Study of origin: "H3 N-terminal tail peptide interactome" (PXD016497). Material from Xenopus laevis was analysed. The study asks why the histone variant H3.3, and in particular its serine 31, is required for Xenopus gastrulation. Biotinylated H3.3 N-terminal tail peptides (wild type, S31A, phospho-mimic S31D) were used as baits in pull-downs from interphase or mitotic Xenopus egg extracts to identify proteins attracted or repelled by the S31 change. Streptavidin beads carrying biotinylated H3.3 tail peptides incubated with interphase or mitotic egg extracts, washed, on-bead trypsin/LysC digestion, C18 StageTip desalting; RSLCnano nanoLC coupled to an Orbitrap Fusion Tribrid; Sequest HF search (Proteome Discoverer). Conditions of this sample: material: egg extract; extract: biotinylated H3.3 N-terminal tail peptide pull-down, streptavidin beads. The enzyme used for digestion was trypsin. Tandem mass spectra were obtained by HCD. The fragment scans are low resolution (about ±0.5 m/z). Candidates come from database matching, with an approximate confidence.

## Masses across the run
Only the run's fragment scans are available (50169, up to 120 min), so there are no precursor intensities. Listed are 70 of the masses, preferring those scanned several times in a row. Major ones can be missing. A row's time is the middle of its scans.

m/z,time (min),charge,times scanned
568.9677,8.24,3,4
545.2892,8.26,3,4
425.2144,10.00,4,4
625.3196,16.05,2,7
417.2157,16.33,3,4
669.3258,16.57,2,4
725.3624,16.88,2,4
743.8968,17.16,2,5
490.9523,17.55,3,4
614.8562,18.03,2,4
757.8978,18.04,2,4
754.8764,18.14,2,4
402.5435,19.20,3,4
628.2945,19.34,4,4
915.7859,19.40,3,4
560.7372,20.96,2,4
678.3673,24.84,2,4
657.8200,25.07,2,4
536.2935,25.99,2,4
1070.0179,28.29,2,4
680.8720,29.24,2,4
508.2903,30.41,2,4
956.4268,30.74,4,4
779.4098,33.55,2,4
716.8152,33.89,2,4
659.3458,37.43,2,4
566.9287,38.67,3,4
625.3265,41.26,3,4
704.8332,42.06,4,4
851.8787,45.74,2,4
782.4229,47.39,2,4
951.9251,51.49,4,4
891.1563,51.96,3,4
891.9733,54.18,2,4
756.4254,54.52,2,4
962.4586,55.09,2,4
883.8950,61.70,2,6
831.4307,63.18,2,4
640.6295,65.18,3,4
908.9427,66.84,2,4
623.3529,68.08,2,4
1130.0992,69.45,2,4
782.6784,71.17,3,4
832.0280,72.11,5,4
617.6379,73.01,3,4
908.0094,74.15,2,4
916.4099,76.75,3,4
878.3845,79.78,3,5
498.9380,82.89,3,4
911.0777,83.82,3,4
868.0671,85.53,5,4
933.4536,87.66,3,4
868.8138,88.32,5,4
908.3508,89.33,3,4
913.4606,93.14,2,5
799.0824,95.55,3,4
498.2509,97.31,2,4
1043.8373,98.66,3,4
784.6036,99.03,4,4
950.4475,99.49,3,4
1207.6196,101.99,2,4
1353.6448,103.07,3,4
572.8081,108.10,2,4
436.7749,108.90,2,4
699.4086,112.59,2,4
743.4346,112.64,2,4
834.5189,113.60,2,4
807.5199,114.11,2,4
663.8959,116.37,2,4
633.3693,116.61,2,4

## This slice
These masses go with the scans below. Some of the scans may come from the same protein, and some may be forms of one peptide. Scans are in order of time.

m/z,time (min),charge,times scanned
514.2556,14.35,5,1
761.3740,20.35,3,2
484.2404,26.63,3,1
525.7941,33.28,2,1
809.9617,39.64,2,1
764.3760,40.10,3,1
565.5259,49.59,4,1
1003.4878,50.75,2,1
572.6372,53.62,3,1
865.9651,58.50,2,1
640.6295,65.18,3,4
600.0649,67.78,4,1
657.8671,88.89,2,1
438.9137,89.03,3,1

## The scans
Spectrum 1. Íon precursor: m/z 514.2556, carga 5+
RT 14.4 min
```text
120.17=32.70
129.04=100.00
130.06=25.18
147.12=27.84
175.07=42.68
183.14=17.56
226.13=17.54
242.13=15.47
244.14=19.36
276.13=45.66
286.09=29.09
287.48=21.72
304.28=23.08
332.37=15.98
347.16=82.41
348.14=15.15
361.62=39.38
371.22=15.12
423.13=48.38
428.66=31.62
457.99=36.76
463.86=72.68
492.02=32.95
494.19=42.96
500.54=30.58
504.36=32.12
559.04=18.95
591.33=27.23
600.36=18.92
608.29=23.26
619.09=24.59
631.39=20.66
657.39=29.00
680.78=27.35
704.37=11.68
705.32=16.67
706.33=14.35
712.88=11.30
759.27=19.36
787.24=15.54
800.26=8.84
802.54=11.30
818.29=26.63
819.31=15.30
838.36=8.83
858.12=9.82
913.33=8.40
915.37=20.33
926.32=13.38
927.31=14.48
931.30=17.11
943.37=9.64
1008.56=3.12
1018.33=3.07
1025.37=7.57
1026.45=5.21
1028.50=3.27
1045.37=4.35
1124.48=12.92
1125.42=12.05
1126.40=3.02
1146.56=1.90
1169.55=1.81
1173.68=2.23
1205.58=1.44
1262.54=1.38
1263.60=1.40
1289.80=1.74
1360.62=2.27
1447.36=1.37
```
Peak labels: y1 (175.07) | y2 (276.13) | y3 (347.16) | y4 (494.19) | y5 (608.29) | y6++ (361.62) | b2 (286.09) | b3 (423.13) | b8 (926.32) | b8++ (463.86) | b9 (1025.37) | b10 (1124.48) | b11++ (631.39) | b12 (1360.62) | b12++ (680.78) | b14++ (802.54) | b15++ (838.36) | y6-H2O (704.37) | y6-NH3 (705.32) | b19-H2O++ (1028.50) | imm F (120.17) | b9 isotope (1026.45)
Assignment: ERHPGSFDVVHVKDANGNNFATR (confidence 0.99)
Protein: Small ribosomal subunit protein eS4 (rps4, P49401)

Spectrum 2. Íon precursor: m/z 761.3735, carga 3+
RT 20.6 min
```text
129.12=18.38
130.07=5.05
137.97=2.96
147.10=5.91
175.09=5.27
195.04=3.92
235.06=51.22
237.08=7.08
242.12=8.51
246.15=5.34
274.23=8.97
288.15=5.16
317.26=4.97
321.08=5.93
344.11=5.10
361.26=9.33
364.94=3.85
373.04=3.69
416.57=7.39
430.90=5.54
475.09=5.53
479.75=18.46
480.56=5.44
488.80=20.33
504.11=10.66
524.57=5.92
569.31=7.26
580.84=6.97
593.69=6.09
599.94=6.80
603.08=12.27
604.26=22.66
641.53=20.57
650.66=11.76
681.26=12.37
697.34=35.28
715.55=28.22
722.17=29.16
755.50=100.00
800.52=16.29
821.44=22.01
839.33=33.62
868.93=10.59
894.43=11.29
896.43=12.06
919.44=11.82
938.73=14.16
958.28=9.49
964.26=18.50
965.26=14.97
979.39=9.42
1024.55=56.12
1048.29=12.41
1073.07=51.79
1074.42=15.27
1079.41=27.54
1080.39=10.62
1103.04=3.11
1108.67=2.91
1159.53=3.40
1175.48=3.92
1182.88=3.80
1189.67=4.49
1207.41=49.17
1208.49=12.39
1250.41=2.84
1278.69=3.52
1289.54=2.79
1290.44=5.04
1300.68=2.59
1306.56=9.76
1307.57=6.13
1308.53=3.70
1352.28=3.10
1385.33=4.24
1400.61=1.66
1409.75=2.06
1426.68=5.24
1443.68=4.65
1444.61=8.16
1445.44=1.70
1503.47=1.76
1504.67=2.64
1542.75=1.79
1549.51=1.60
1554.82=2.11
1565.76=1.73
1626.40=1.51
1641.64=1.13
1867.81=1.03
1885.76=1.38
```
Relative to scan 1, the neutral mass is about 285.14 Da lighter. Shared peaks include that scan's y1. Moved by the same mass, divided by the ion's charge: that scan's b8++ to 321.08 (b6++ here), b10 to 839.33 (b8 here), b11++ to 488.80 (b9++ here).
Peak labels: y1 (175.09) | y9 (964.26) | y10 (1079.41) | y11 (1207.41) | y11++ (604.26) | y12 (1306.56) | y13 (1443.68) | y14 (1542.75) | y15 (1641.64) | y19++ (1024.55) | y20++ (1073.07) | b2 (235.06) | b6++ (321.08) | b8 (839.33) | b9++ (488.80) | y12-NH3 (1289.54) | y13-NH3 (1426.68) | b9-H2O (958.28) | b12-H2O (1300.68) | b12-H2O++ (650.66) | y15++ or b8-H2O (821.44) | precursor-H2O+++ (755.50) | y10 isotope (1080.39) | y11 isotope (1208.49) | y12 isotope (1307.57)
Assignment: HPGSFDVVHVKDANGNNFATR (confidence 0.99)
Protein: Small ribosomal subunit protein eS4 (rps4, P49401)

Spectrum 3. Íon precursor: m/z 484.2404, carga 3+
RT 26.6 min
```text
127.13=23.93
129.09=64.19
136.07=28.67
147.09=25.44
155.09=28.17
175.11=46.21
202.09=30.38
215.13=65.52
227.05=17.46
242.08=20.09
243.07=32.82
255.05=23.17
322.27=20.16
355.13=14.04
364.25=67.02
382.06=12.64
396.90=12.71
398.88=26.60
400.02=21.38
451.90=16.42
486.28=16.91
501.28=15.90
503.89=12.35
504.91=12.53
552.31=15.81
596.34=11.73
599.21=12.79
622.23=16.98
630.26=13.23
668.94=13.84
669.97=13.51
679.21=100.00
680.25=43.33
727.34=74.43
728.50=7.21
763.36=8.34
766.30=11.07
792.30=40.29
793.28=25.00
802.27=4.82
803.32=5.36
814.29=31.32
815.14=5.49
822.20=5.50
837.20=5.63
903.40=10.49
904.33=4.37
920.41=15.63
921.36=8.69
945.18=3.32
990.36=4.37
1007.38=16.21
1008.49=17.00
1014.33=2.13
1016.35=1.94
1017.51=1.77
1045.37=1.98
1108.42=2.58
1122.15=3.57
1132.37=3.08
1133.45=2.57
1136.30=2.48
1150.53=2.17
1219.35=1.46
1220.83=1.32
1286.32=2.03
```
Peak labels: y1 (175.11) | y2 (322.27) | y4 (622.23) | y5 (679.21) | y6 (792.30) | y6++ (396.90) | y7 (920.41) | y8 (1007.38) | b2 (243.07) | y7-NH3 (903.40) | y8-NH3 (990.36) | y9-H2O++ (552.31) | a2 (215.13) | b11-NH3++ or b11-H2O++ (630.26) | imm Y (136.07) | y5 isotope (680.25) | y6 isotope (793.28) | y7-NH3 isotope (904.33) | y7 isotope (921.36)
Assignment: LESNSQIGHYFR (confidence 0.99)
Protein: DNA mismatch repair protein (msh2.L, A0A1L8G6D6)

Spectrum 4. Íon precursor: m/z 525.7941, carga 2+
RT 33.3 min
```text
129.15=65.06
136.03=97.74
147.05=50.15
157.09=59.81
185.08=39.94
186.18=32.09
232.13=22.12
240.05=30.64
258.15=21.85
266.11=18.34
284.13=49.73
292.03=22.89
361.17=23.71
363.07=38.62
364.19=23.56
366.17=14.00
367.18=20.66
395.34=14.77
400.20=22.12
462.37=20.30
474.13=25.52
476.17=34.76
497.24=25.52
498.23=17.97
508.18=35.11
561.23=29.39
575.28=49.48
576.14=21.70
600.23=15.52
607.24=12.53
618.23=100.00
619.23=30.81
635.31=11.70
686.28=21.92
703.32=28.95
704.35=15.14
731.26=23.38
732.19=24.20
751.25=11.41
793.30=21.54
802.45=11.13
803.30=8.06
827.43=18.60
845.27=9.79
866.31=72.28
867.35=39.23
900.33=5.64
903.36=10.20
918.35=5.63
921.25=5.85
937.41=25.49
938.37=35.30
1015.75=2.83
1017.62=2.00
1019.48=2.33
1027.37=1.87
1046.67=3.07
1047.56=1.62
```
Peak labels: y1 (147.05) | y3 (363.07) | y4 (476.17) | y5 (575.28) | y6 (703.32) | y7 (866.31) | y8 (937.41) | b2 (185.08) | y2-H2O (258.15) | y6-NH3 (686.28) | a2 (157.09) | imm Y (136.03) | y5 isotope (576.14) | y6 isotope (704.35) | y7 isotope (867.35)
Assignment: LAYQVLSEK (confidence 0.99)
Protein: Condensin complex subunit 3 (ncapg, Q9YHB5)

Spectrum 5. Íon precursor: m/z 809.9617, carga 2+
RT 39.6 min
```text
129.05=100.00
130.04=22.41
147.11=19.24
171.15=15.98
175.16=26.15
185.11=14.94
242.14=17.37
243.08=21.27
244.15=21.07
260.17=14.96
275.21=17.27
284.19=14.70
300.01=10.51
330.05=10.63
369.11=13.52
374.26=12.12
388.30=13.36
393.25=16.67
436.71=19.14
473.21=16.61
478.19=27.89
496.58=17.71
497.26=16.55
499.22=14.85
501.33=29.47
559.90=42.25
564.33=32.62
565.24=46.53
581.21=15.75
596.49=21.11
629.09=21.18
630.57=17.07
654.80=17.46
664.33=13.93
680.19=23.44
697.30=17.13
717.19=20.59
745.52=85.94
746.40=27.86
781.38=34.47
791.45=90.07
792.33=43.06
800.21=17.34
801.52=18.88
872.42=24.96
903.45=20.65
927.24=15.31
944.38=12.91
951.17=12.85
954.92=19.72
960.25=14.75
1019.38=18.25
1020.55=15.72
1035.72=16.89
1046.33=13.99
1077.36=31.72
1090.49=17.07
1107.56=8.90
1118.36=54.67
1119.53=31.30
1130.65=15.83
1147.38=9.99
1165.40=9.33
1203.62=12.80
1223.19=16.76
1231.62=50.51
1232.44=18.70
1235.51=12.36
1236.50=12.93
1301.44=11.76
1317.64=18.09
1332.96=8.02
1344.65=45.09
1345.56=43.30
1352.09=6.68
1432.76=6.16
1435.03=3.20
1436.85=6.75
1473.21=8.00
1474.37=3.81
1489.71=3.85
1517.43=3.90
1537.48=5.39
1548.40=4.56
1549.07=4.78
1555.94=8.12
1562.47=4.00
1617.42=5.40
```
Peak labels: y1 (147.11) | y2 (275.21) | y3 (388.30) | y4 (501.33) | y6++ (374.26) | b5 (629.09) | b7 (872.42) | b8 (1019.38) | b9 (1118.36) | b9++ (559.90) | b10 (1231.62) | b11 (1344.65) | b3-H2O (369.11) | a1 or y1-H2O (129.05) | b10 isotope (1232.44) | b11 isotope (1345.56)
Assignment: RTELENEFVLLKK (confidence 0.99)
Protein: Keratin, type II cytoskeletal 8 (P08776) (or a close relative)

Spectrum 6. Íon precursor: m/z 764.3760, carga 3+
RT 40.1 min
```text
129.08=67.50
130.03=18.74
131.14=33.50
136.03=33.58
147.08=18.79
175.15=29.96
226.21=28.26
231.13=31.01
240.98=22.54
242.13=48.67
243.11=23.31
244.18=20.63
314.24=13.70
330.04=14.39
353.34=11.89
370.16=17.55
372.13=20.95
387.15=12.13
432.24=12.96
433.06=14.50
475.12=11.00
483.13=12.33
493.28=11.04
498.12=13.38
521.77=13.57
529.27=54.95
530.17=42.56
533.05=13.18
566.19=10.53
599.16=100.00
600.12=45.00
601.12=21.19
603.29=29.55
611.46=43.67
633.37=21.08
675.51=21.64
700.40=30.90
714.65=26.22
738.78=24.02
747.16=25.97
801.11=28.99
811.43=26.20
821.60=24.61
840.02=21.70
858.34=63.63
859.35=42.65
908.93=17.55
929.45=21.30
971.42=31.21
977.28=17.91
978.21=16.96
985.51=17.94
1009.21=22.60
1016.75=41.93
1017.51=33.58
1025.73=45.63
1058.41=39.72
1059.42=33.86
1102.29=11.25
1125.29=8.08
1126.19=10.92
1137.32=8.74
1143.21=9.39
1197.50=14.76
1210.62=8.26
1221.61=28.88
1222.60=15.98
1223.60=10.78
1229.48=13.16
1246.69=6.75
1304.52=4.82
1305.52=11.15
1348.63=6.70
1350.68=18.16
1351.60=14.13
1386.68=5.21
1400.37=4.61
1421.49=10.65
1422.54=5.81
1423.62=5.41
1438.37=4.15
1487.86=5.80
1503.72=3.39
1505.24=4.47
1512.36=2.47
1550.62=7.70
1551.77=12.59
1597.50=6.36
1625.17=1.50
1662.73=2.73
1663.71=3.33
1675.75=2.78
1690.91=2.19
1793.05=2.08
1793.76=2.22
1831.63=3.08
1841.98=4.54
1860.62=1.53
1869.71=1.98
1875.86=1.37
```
Peak labels: y1 (175.15) | y3 (432.24) | y4 (529.27) | y7 (801.11) | y8 (858.34) | y9 (971.42) | y10 (1058.41) | y11 (1221.61) | y11++ (611.46) | y12 (1350.68) | y13 (1421.49) | y14 (1550.62) | y15 (1663.71) | y18++ (1025.73) | b2 (242.13) | b3 (370.16) | b18-H2O++ (985.51) | imm Y (136.03) | y8 isotope (859.35) | y10 isotope (1059.42) | y11 isotope (1222.60) | y12 isotope (1351.60) | y13 isotope (1422.54)
Assignment: IQQEELEAEYSLGNSAPKER (confidence 0.99)
Protein: Bystin (XELAEV_18014885mg, A0A974HVV3)

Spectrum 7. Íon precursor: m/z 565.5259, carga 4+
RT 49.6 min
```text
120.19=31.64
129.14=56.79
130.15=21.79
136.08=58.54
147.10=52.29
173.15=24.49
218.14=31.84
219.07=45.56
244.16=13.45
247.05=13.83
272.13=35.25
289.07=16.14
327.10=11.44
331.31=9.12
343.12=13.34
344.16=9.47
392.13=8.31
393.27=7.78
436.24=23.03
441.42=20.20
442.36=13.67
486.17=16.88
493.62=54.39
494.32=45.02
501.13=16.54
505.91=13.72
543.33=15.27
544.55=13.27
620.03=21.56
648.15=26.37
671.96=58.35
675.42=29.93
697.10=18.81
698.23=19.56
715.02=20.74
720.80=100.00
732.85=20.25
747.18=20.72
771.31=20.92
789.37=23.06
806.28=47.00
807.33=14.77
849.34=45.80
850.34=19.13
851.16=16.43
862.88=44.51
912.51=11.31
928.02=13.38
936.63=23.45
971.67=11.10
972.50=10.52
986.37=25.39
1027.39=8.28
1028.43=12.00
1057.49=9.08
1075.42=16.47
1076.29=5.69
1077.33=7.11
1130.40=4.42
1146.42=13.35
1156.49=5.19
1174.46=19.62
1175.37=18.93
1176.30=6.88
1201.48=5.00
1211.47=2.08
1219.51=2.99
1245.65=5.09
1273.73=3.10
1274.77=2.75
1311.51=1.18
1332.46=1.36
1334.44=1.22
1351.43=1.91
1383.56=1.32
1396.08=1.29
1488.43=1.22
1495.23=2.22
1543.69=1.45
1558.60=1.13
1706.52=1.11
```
Peak labels: y1 (147.10) | y2 (218.14) | y3 (289.07) | y4 (436.24) | y9 (849.34) | y10++ (493.62) | y13++ (675.42) | y18+++ (671.96) | y19+++ (720.80) | b2 (247.05) | b6 (747.18) | b9 (1174.46) | b10 (1273.73) | b16++ (912.51) | b19++ (1057.49) | y1-H2O (129.14) | y3-NH3 (272.13) | b4-NH3 (501.13) | b9-H2O (1156.49) | a2 (219.07) | y11++ or y15+++ (543.33) | y10 or b17++ (986.37) | imm F (120.19) | imm Y (136.08) | y9 isotope (850.34) | b10 isotope (1274.77)
Assignment: VFDRNDYYTVHGGDALFAAK (confidence 0.99)
Protein: DNA mismatch repair protein (msh2.L, A0A1L8G6D6)

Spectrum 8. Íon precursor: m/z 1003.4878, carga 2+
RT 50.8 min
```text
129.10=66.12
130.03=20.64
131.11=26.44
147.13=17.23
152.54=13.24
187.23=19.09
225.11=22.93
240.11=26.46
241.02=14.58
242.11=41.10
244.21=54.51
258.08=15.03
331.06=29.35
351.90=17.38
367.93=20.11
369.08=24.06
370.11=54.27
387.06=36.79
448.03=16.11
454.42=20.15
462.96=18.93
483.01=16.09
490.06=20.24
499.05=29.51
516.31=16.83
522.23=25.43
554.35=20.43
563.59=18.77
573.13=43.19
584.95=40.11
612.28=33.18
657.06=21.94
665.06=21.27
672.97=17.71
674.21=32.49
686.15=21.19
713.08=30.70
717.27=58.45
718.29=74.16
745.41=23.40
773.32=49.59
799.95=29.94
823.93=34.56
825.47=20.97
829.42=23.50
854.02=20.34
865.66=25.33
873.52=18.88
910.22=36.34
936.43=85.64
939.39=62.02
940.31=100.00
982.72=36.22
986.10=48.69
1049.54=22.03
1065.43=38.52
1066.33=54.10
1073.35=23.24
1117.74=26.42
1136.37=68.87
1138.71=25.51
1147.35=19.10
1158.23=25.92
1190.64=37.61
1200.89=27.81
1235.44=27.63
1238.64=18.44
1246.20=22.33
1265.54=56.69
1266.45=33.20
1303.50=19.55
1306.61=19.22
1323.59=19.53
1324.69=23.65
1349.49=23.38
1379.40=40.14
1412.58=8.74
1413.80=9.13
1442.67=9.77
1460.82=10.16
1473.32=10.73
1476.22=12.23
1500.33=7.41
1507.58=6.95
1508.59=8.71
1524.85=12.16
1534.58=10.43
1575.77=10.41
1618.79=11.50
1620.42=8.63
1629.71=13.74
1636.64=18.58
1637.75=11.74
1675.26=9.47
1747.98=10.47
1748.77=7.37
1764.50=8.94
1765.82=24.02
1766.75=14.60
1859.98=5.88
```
Relative to scan 6, this peptide measures about 285.15 Da lighter. The peaks in common include that scan's b2 and b3. Moved by the same mass: that scan's y3 to 147.13 (y1 here), y4 to 244.21 (y2 here), y7 to 516.31 (y5 here), y8 to 573.13 (y6 here), y10 to 773.32 (y8 here).
Peak labels: y1 (147.13) | y2 (244.21) | y5 (516.31) | y6 (573.13) | y8 (773.32) | y9 (936.43) | y10 (1065.43) | y11 (1136.37) | y12 (1265.54) | y14 (1507.58) | y15 (1636.64) | b2 (242.11) | b3 (370.11) | b4 (499.05) | b17 (1859.98) | y1-H2O (129.10) | b2-NH3 (225.11) | b11-NH3 (1303.50) | y12 isotope (1266.45) | y15 isotope (1637.75)
Assignment: IQQEELEAEYSLGNSAPK (confidence 0.99)
Protein: Bystin (XELAEV_18014885mg, A0A974HVV3)

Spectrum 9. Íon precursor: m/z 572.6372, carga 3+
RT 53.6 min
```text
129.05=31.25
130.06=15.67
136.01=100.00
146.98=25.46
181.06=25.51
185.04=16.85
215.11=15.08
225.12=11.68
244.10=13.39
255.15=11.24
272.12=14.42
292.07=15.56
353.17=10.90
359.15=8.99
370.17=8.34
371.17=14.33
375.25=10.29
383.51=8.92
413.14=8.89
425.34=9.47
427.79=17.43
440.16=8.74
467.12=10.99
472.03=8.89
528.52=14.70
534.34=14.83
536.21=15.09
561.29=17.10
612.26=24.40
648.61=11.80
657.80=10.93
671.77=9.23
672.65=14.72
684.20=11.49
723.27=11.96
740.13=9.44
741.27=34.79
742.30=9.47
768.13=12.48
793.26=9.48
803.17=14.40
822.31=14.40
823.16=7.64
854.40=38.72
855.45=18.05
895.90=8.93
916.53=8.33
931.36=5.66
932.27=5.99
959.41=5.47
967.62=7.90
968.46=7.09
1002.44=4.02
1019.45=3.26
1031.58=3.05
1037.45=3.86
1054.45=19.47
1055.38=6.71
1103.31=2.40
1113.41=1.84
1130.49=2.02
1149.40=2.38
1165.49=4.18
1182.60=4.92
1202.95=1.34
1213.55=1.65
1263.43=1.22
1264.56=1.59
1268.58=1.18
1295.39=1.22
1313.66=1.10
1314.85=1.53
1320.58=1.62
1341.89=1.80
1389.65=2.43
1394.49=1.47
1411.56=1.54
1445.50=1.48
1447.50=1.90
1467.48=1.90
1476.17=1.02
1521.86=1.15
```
Peak labels: y1 (146.98) | y5 (612.26) | y6 (741.27) | y7 (854.40) | y7++ (427.79) | y8 (967.62) | y9 (1054.45) | y10 (1182.60) | y11++ (648.61) | b2 (292.07) | b6++ (375.25) | y1-H2O (129.05) | y3-H2O (370.17) | y6-H2O (723.27) | y9-NH3 (1037.45) | y10-NH3 (1165.49) | y3-NH3 or y6++ (371.17) | imm Y (136.01) | y6 isotope (742.30) | y7 isotope (855.45) | y9 isotope (1055.38)
Assignment: YQELQSLLESHQLK (confidence 0.99)
Protein: Flj12750-prov protein (vps37b.L, Q8AVK6)

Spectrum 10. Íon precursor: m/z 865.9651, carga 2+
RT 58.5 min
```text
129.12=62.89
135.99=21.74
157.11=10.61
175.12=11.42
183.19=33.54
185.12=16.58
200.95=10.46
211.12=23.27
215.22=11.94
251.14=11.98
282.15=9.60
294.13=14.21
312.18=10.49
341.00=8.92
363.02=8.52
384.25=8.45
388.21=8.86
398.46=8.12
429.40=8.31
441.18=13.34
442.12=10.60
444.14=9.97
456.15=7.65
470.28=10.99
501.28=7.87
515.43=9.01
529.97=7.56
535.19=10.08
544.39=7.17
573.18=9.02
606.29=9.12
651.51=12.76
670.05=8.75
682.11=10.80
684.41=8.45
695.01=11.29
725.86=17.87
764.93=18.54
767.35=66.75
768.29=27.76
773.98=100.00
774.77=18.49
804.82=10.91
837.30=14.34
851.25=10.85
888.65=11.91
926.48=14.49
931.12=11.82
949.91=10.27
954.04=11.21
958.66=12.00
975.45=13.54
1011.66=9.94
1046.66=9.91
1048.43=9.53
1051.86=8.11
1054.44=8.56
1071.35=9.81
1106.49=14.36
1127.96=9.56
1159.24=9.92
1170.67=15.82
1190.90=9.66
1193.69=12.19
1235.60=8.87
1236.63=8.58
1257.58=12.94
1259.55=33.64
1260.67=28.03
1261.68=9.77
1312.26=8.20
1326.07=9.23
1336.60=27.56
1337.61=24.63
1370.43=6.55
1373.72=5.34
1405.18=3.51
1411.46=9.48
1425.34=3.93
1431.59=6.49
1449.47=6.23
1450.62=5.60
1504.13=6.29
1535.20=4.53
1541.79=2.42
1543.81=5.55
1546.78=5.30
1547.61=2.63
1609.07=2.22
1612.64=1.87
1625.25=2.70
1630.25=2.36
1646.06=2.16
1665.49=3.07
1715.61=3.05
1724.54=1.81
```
Peak labels: y3 (388.21) | y4 (501.28) | y7 (888.65) | y8 (975.45) | y9 (1106.49) | y10 (1235.60) | y11 (1336.60) | y13 (1546.78) | y13++ (773.98) | b2 (185.12) | b3 (282.15) | y1-H2O (129.12) | y12-H2O (1431.59) | a2 (157.11) | y10 isotope (1236.63) | y11 isotope (1337.61) | y13 isotope (1547.61)
Assignment: ALPLTEMSEEEIKIK (confidence 0.99)
Protein: DNA mismatch repair protein (msh2.L, A0A1L8G6D6)

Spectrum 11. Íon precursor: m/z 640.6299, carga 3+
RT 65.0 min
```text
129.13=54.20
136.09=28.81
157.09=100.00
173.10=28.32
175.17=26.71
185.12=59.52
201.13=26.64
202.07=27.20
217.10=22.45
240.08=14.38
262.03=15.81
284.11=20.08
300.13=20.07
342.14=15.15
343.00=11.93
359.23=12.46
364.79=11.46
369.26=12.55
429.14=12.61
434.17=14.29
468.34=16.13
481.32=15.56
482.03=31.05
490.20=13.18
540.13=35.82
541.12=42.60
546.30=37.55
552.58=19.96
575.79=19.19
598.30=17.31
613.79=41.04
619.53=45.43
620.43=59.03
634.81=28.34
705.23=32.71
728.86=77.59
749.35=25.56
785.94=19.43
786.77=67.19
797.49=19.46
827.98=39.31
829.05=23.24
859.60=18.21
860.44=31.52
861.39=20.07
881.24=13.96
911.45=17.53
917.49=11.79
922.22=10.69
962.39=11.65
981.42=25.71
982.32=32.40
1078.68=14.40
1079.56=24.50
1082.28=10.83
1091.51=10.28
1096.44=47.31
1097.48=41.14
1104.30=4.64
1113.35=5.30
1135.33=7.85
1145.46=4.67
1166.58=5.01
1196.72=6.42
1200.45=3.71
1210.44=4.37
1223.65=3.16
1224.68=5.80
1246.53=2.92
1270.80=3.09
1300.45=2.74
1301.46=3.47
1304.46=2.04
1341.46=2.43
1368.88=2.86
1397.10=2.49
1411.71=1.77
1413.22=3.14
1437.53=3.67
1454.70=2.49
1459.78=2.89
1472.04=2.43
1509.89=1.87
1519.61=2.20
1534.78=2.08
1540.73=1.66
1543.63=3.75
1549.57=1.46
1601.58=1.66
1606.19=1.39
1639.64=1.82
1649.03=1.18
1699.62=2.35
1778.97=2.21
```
Peak labels: y1 (175.17) | y8 (962.39) | y8++ (482.03) | y9 (1091.51) | y9++ (546.30) | y10++ (619.53) | y12++ (728.86) | y13++ (786.77) | b2 (202.07) | y1-H2O (157.09) | y5-NH3 (598.30) | b2-NH3 (185.12) | y9+++ or y6++ (364.79) | precursor-H2O+++ (634.81) | imm Y (136.09)
Assignment: SNM[Oxidation]DSMFEAYIGNLRR (confidence 0.80); alternatively SNMDSM[Oxidation]FEAYIGNLRR (confidence 0.10)
Positional isomers that this scan does not fully resolve.
Protein: a variant or close relative of Keratin, type II cytoskeletal 8 (P08776)

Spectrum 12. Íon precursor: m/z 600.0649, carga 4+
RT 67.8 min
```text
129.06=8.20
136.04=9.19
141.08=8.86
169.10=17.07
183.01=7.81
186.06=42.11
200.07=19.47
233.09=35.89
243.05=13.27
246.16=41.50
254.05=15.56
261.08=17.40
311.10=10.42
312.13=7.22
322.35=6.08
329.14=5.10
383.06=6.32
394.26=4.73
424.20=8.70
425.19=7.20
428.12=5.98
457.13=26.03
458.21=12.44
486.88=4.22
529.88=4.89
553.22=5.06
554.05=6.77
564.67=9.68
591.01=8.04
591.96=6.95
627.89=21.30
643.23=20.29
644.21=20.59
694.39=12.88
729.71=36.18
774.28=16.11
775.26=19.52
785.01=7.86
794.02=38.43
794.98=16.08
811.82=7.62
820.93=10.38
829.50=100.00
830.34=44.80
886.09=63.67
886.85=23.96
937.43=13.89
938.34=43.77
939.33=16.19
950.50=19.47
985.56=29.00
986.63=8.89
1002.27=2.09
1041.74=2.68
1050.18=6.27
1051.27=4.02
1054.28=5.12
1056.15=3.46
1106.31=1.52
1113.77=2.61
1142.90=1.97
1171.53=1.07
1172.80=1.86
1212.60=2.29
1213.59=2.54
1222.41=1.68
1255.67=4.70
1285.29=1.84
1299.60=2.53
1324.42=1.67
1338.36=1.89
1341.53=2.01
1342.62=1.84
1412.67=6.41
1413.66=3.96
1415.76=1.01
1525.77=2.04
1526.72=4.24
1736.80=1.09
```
Peak labels: y2 (246.16) | y13++ (729.71) | y14++ (794.02) | y14+++ (529.88) | y15++ (829.50) | y16++ (886.09) | y16+++ (591.01) | y18++ (985.56) | y19++ (1050.18) | b2 (186.06) | b4 (428.12) | y12-H2O+++ (457.13) | y14-H2O++ (785.01) | y17-H2O+++ (627.89) | b2-NH3 (169.10)
Assignment: ANLEAQIAEAEERGELALKDAR (confidence 0.99)
Protein: Keratin, type II cytoskeletal 8 (P08776) (or a close relative)

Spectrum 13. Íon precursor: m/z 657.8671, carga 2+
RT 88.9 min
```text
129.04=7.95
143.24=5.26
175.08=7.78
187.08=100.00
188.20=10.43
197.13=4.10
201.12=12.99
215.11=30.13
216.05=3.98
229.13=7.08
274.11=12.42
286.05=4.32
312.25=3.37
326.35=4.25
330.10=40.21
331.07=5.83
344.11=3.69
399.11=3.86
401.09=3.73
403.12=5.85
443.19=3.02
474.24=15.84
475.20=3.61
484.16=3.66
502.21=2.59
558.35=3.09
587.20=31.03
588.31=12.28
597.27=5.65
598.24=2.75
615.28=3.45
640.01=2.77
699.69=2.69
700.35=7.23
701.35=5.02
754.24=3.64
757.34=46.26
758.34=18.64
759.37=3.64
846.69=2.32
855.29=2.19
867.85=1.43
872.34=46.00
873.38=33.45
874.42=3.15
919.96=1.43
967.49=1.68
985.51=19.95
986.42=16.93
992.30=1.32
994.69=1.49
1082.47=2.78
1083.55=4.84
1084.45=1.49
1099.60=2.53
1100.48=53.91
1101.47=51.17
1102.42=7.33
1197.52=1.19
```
Peak labels: y1 (175.08) | y2 (274.11) | y3 (403.12) | y4 (474.24) | y5 (587.20) | y7 (757.34) | y8 (872.34) | y9 (985.51) | y10 (1100.48) | b2 (215.11) | b3 (330.10) | b4 (443.19) | b5 (558.35) | b6 (615.28) | y8-NH3 (855.29) | y9-H2O (967.49) | y10-H2O (1082.47) | y10-NH3 (1083.55) | b2-H2O (197.13) | b6-H2O (597.27) | a2 (187.08) | y4 isotope (475.20) | y5 isotope (588.31) | b6-H2O isotope (598.24) | y7 isotope (758.34) | y10-NH3 isotope (1084.45)
Assignment: TLDLDGIIAEVR (confidence 0.99)
Protein: a variant or close relative of Keratin, type II cytoskeletal 8 (P08776)

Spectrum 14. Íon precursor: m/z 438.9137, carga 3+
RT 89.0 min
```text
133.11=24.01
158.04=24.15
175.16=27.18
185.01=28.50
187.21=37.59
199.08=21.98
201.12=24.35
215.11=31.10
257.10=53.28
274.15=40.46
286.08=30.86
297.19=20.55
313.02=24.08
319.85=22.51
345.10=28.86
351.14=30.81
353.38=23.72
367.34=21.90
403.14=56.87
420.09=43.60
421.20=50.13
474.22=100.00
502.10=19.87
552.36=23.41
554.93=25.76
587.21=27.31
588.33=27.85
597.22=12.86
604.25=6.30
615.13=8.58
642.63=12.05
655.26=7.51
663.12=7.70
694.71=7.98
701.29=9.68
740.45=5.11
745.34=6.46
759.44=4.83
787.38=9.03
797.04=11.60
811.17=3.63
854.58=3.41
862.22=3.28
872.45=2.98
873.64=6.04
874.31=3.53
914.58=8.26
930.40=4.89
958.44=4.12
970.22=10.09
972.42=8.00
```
Same neutral mass as scan 13, in a different charge state and at about the same time. The peaks in common include scan 13's b2, b6, y1, y2, y3, y4, y5 and y8.
Peak labels: y1 (175.16) | y2 (274.15) | y3 (403.14) | y4 (474.22) | y5 (587.21) | y6++ (351.14) | y8 (872.45) | b2 (215.11) | b6 (615.13) | b8++ (421.20) | y1-NH3 (158.04) | y2-NH3 (257.10) | y7-NH3 (740.45) | b6-H2O (597.22) | a2 (187.21)
Assignment: TLDLDGIIAEVR (confidence 0.99)
Protein: a variant or close relative of Keratin, type II cytoskeletal 8 (P08776)

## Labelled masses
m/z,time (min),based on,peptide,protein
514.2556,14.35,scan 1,ERHPGSFDVVHVKDANGNNFATR,rps4
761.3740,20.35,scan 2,HPGSFDVVHVKDANGNNFATR,rps4
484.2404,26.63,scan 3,LESNSQIGHYFR,msh2.L
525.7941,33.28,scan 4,LAYQVLSEK,ncapg
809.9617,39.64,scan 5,RTELENEFVLLKK,"Keratin, type II cytoskeletal 8 (P08776) (or a close relative)"
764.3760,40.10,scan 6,IQQEELEAEYSLGNSAPKER,Bystin (A0A974HVV3)
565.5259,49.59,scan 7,VFDRNDYYTVHGGDALFAAK,msh2.L
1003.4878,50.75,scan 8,IQQEELEAEYSLGNSAPK,Bystin (A0A974HVV3)
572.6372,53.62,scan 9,YQELQSLLESHQLK,vps37b.L
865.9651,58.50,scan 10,ALPLTEMSEEEIKIK,msh2.L
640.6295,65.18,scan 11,SNM[Oxidation]DSMFEAYIGNLRR (site uncertain),"a variant or close relative of Keratin, type II cytoskeletal 8 (P08776)"
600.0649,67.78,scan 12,ANLEAQIAEAEERGELALKDAR,"Keratin, type II cytoskeletal 8 (P08776) (or a close relative)"
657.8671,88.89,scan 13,TLDLDGIIAEVR,"a variant or close relative of Keratin, type II cytoskeletal 8 (P08776)"
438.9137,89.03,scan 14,TLDLDGIIAEVR,"a variant or close relative of Keratin, type II cytoskeletal 8 (P08776)"

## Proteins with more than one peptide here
- Scans 1 and 2: 2 peptides of Small ribosomal subunit protein eS4 (rps4, P49401). These scans cover residues 199-221 of its 263 residues.
- Scans 3, 7 and 10: 3 peptides of DNA mismatch repair protein (msh2.L, A0A1L8G6D6). These scans cover residues 36-55, 512-523 and 891-905 of its 932 residues.
- Scans 5, 11, 12, 13 and 14: 4 peptides of Keratin, type II cytoskeletal 8 (P08776) or of its close relatives.
- Scans 6 and 8: 2 peptides of Bystin (XELAEV_18014885mg, A0A974HVV3). These scans cover residues 63-82 of its 433 residues.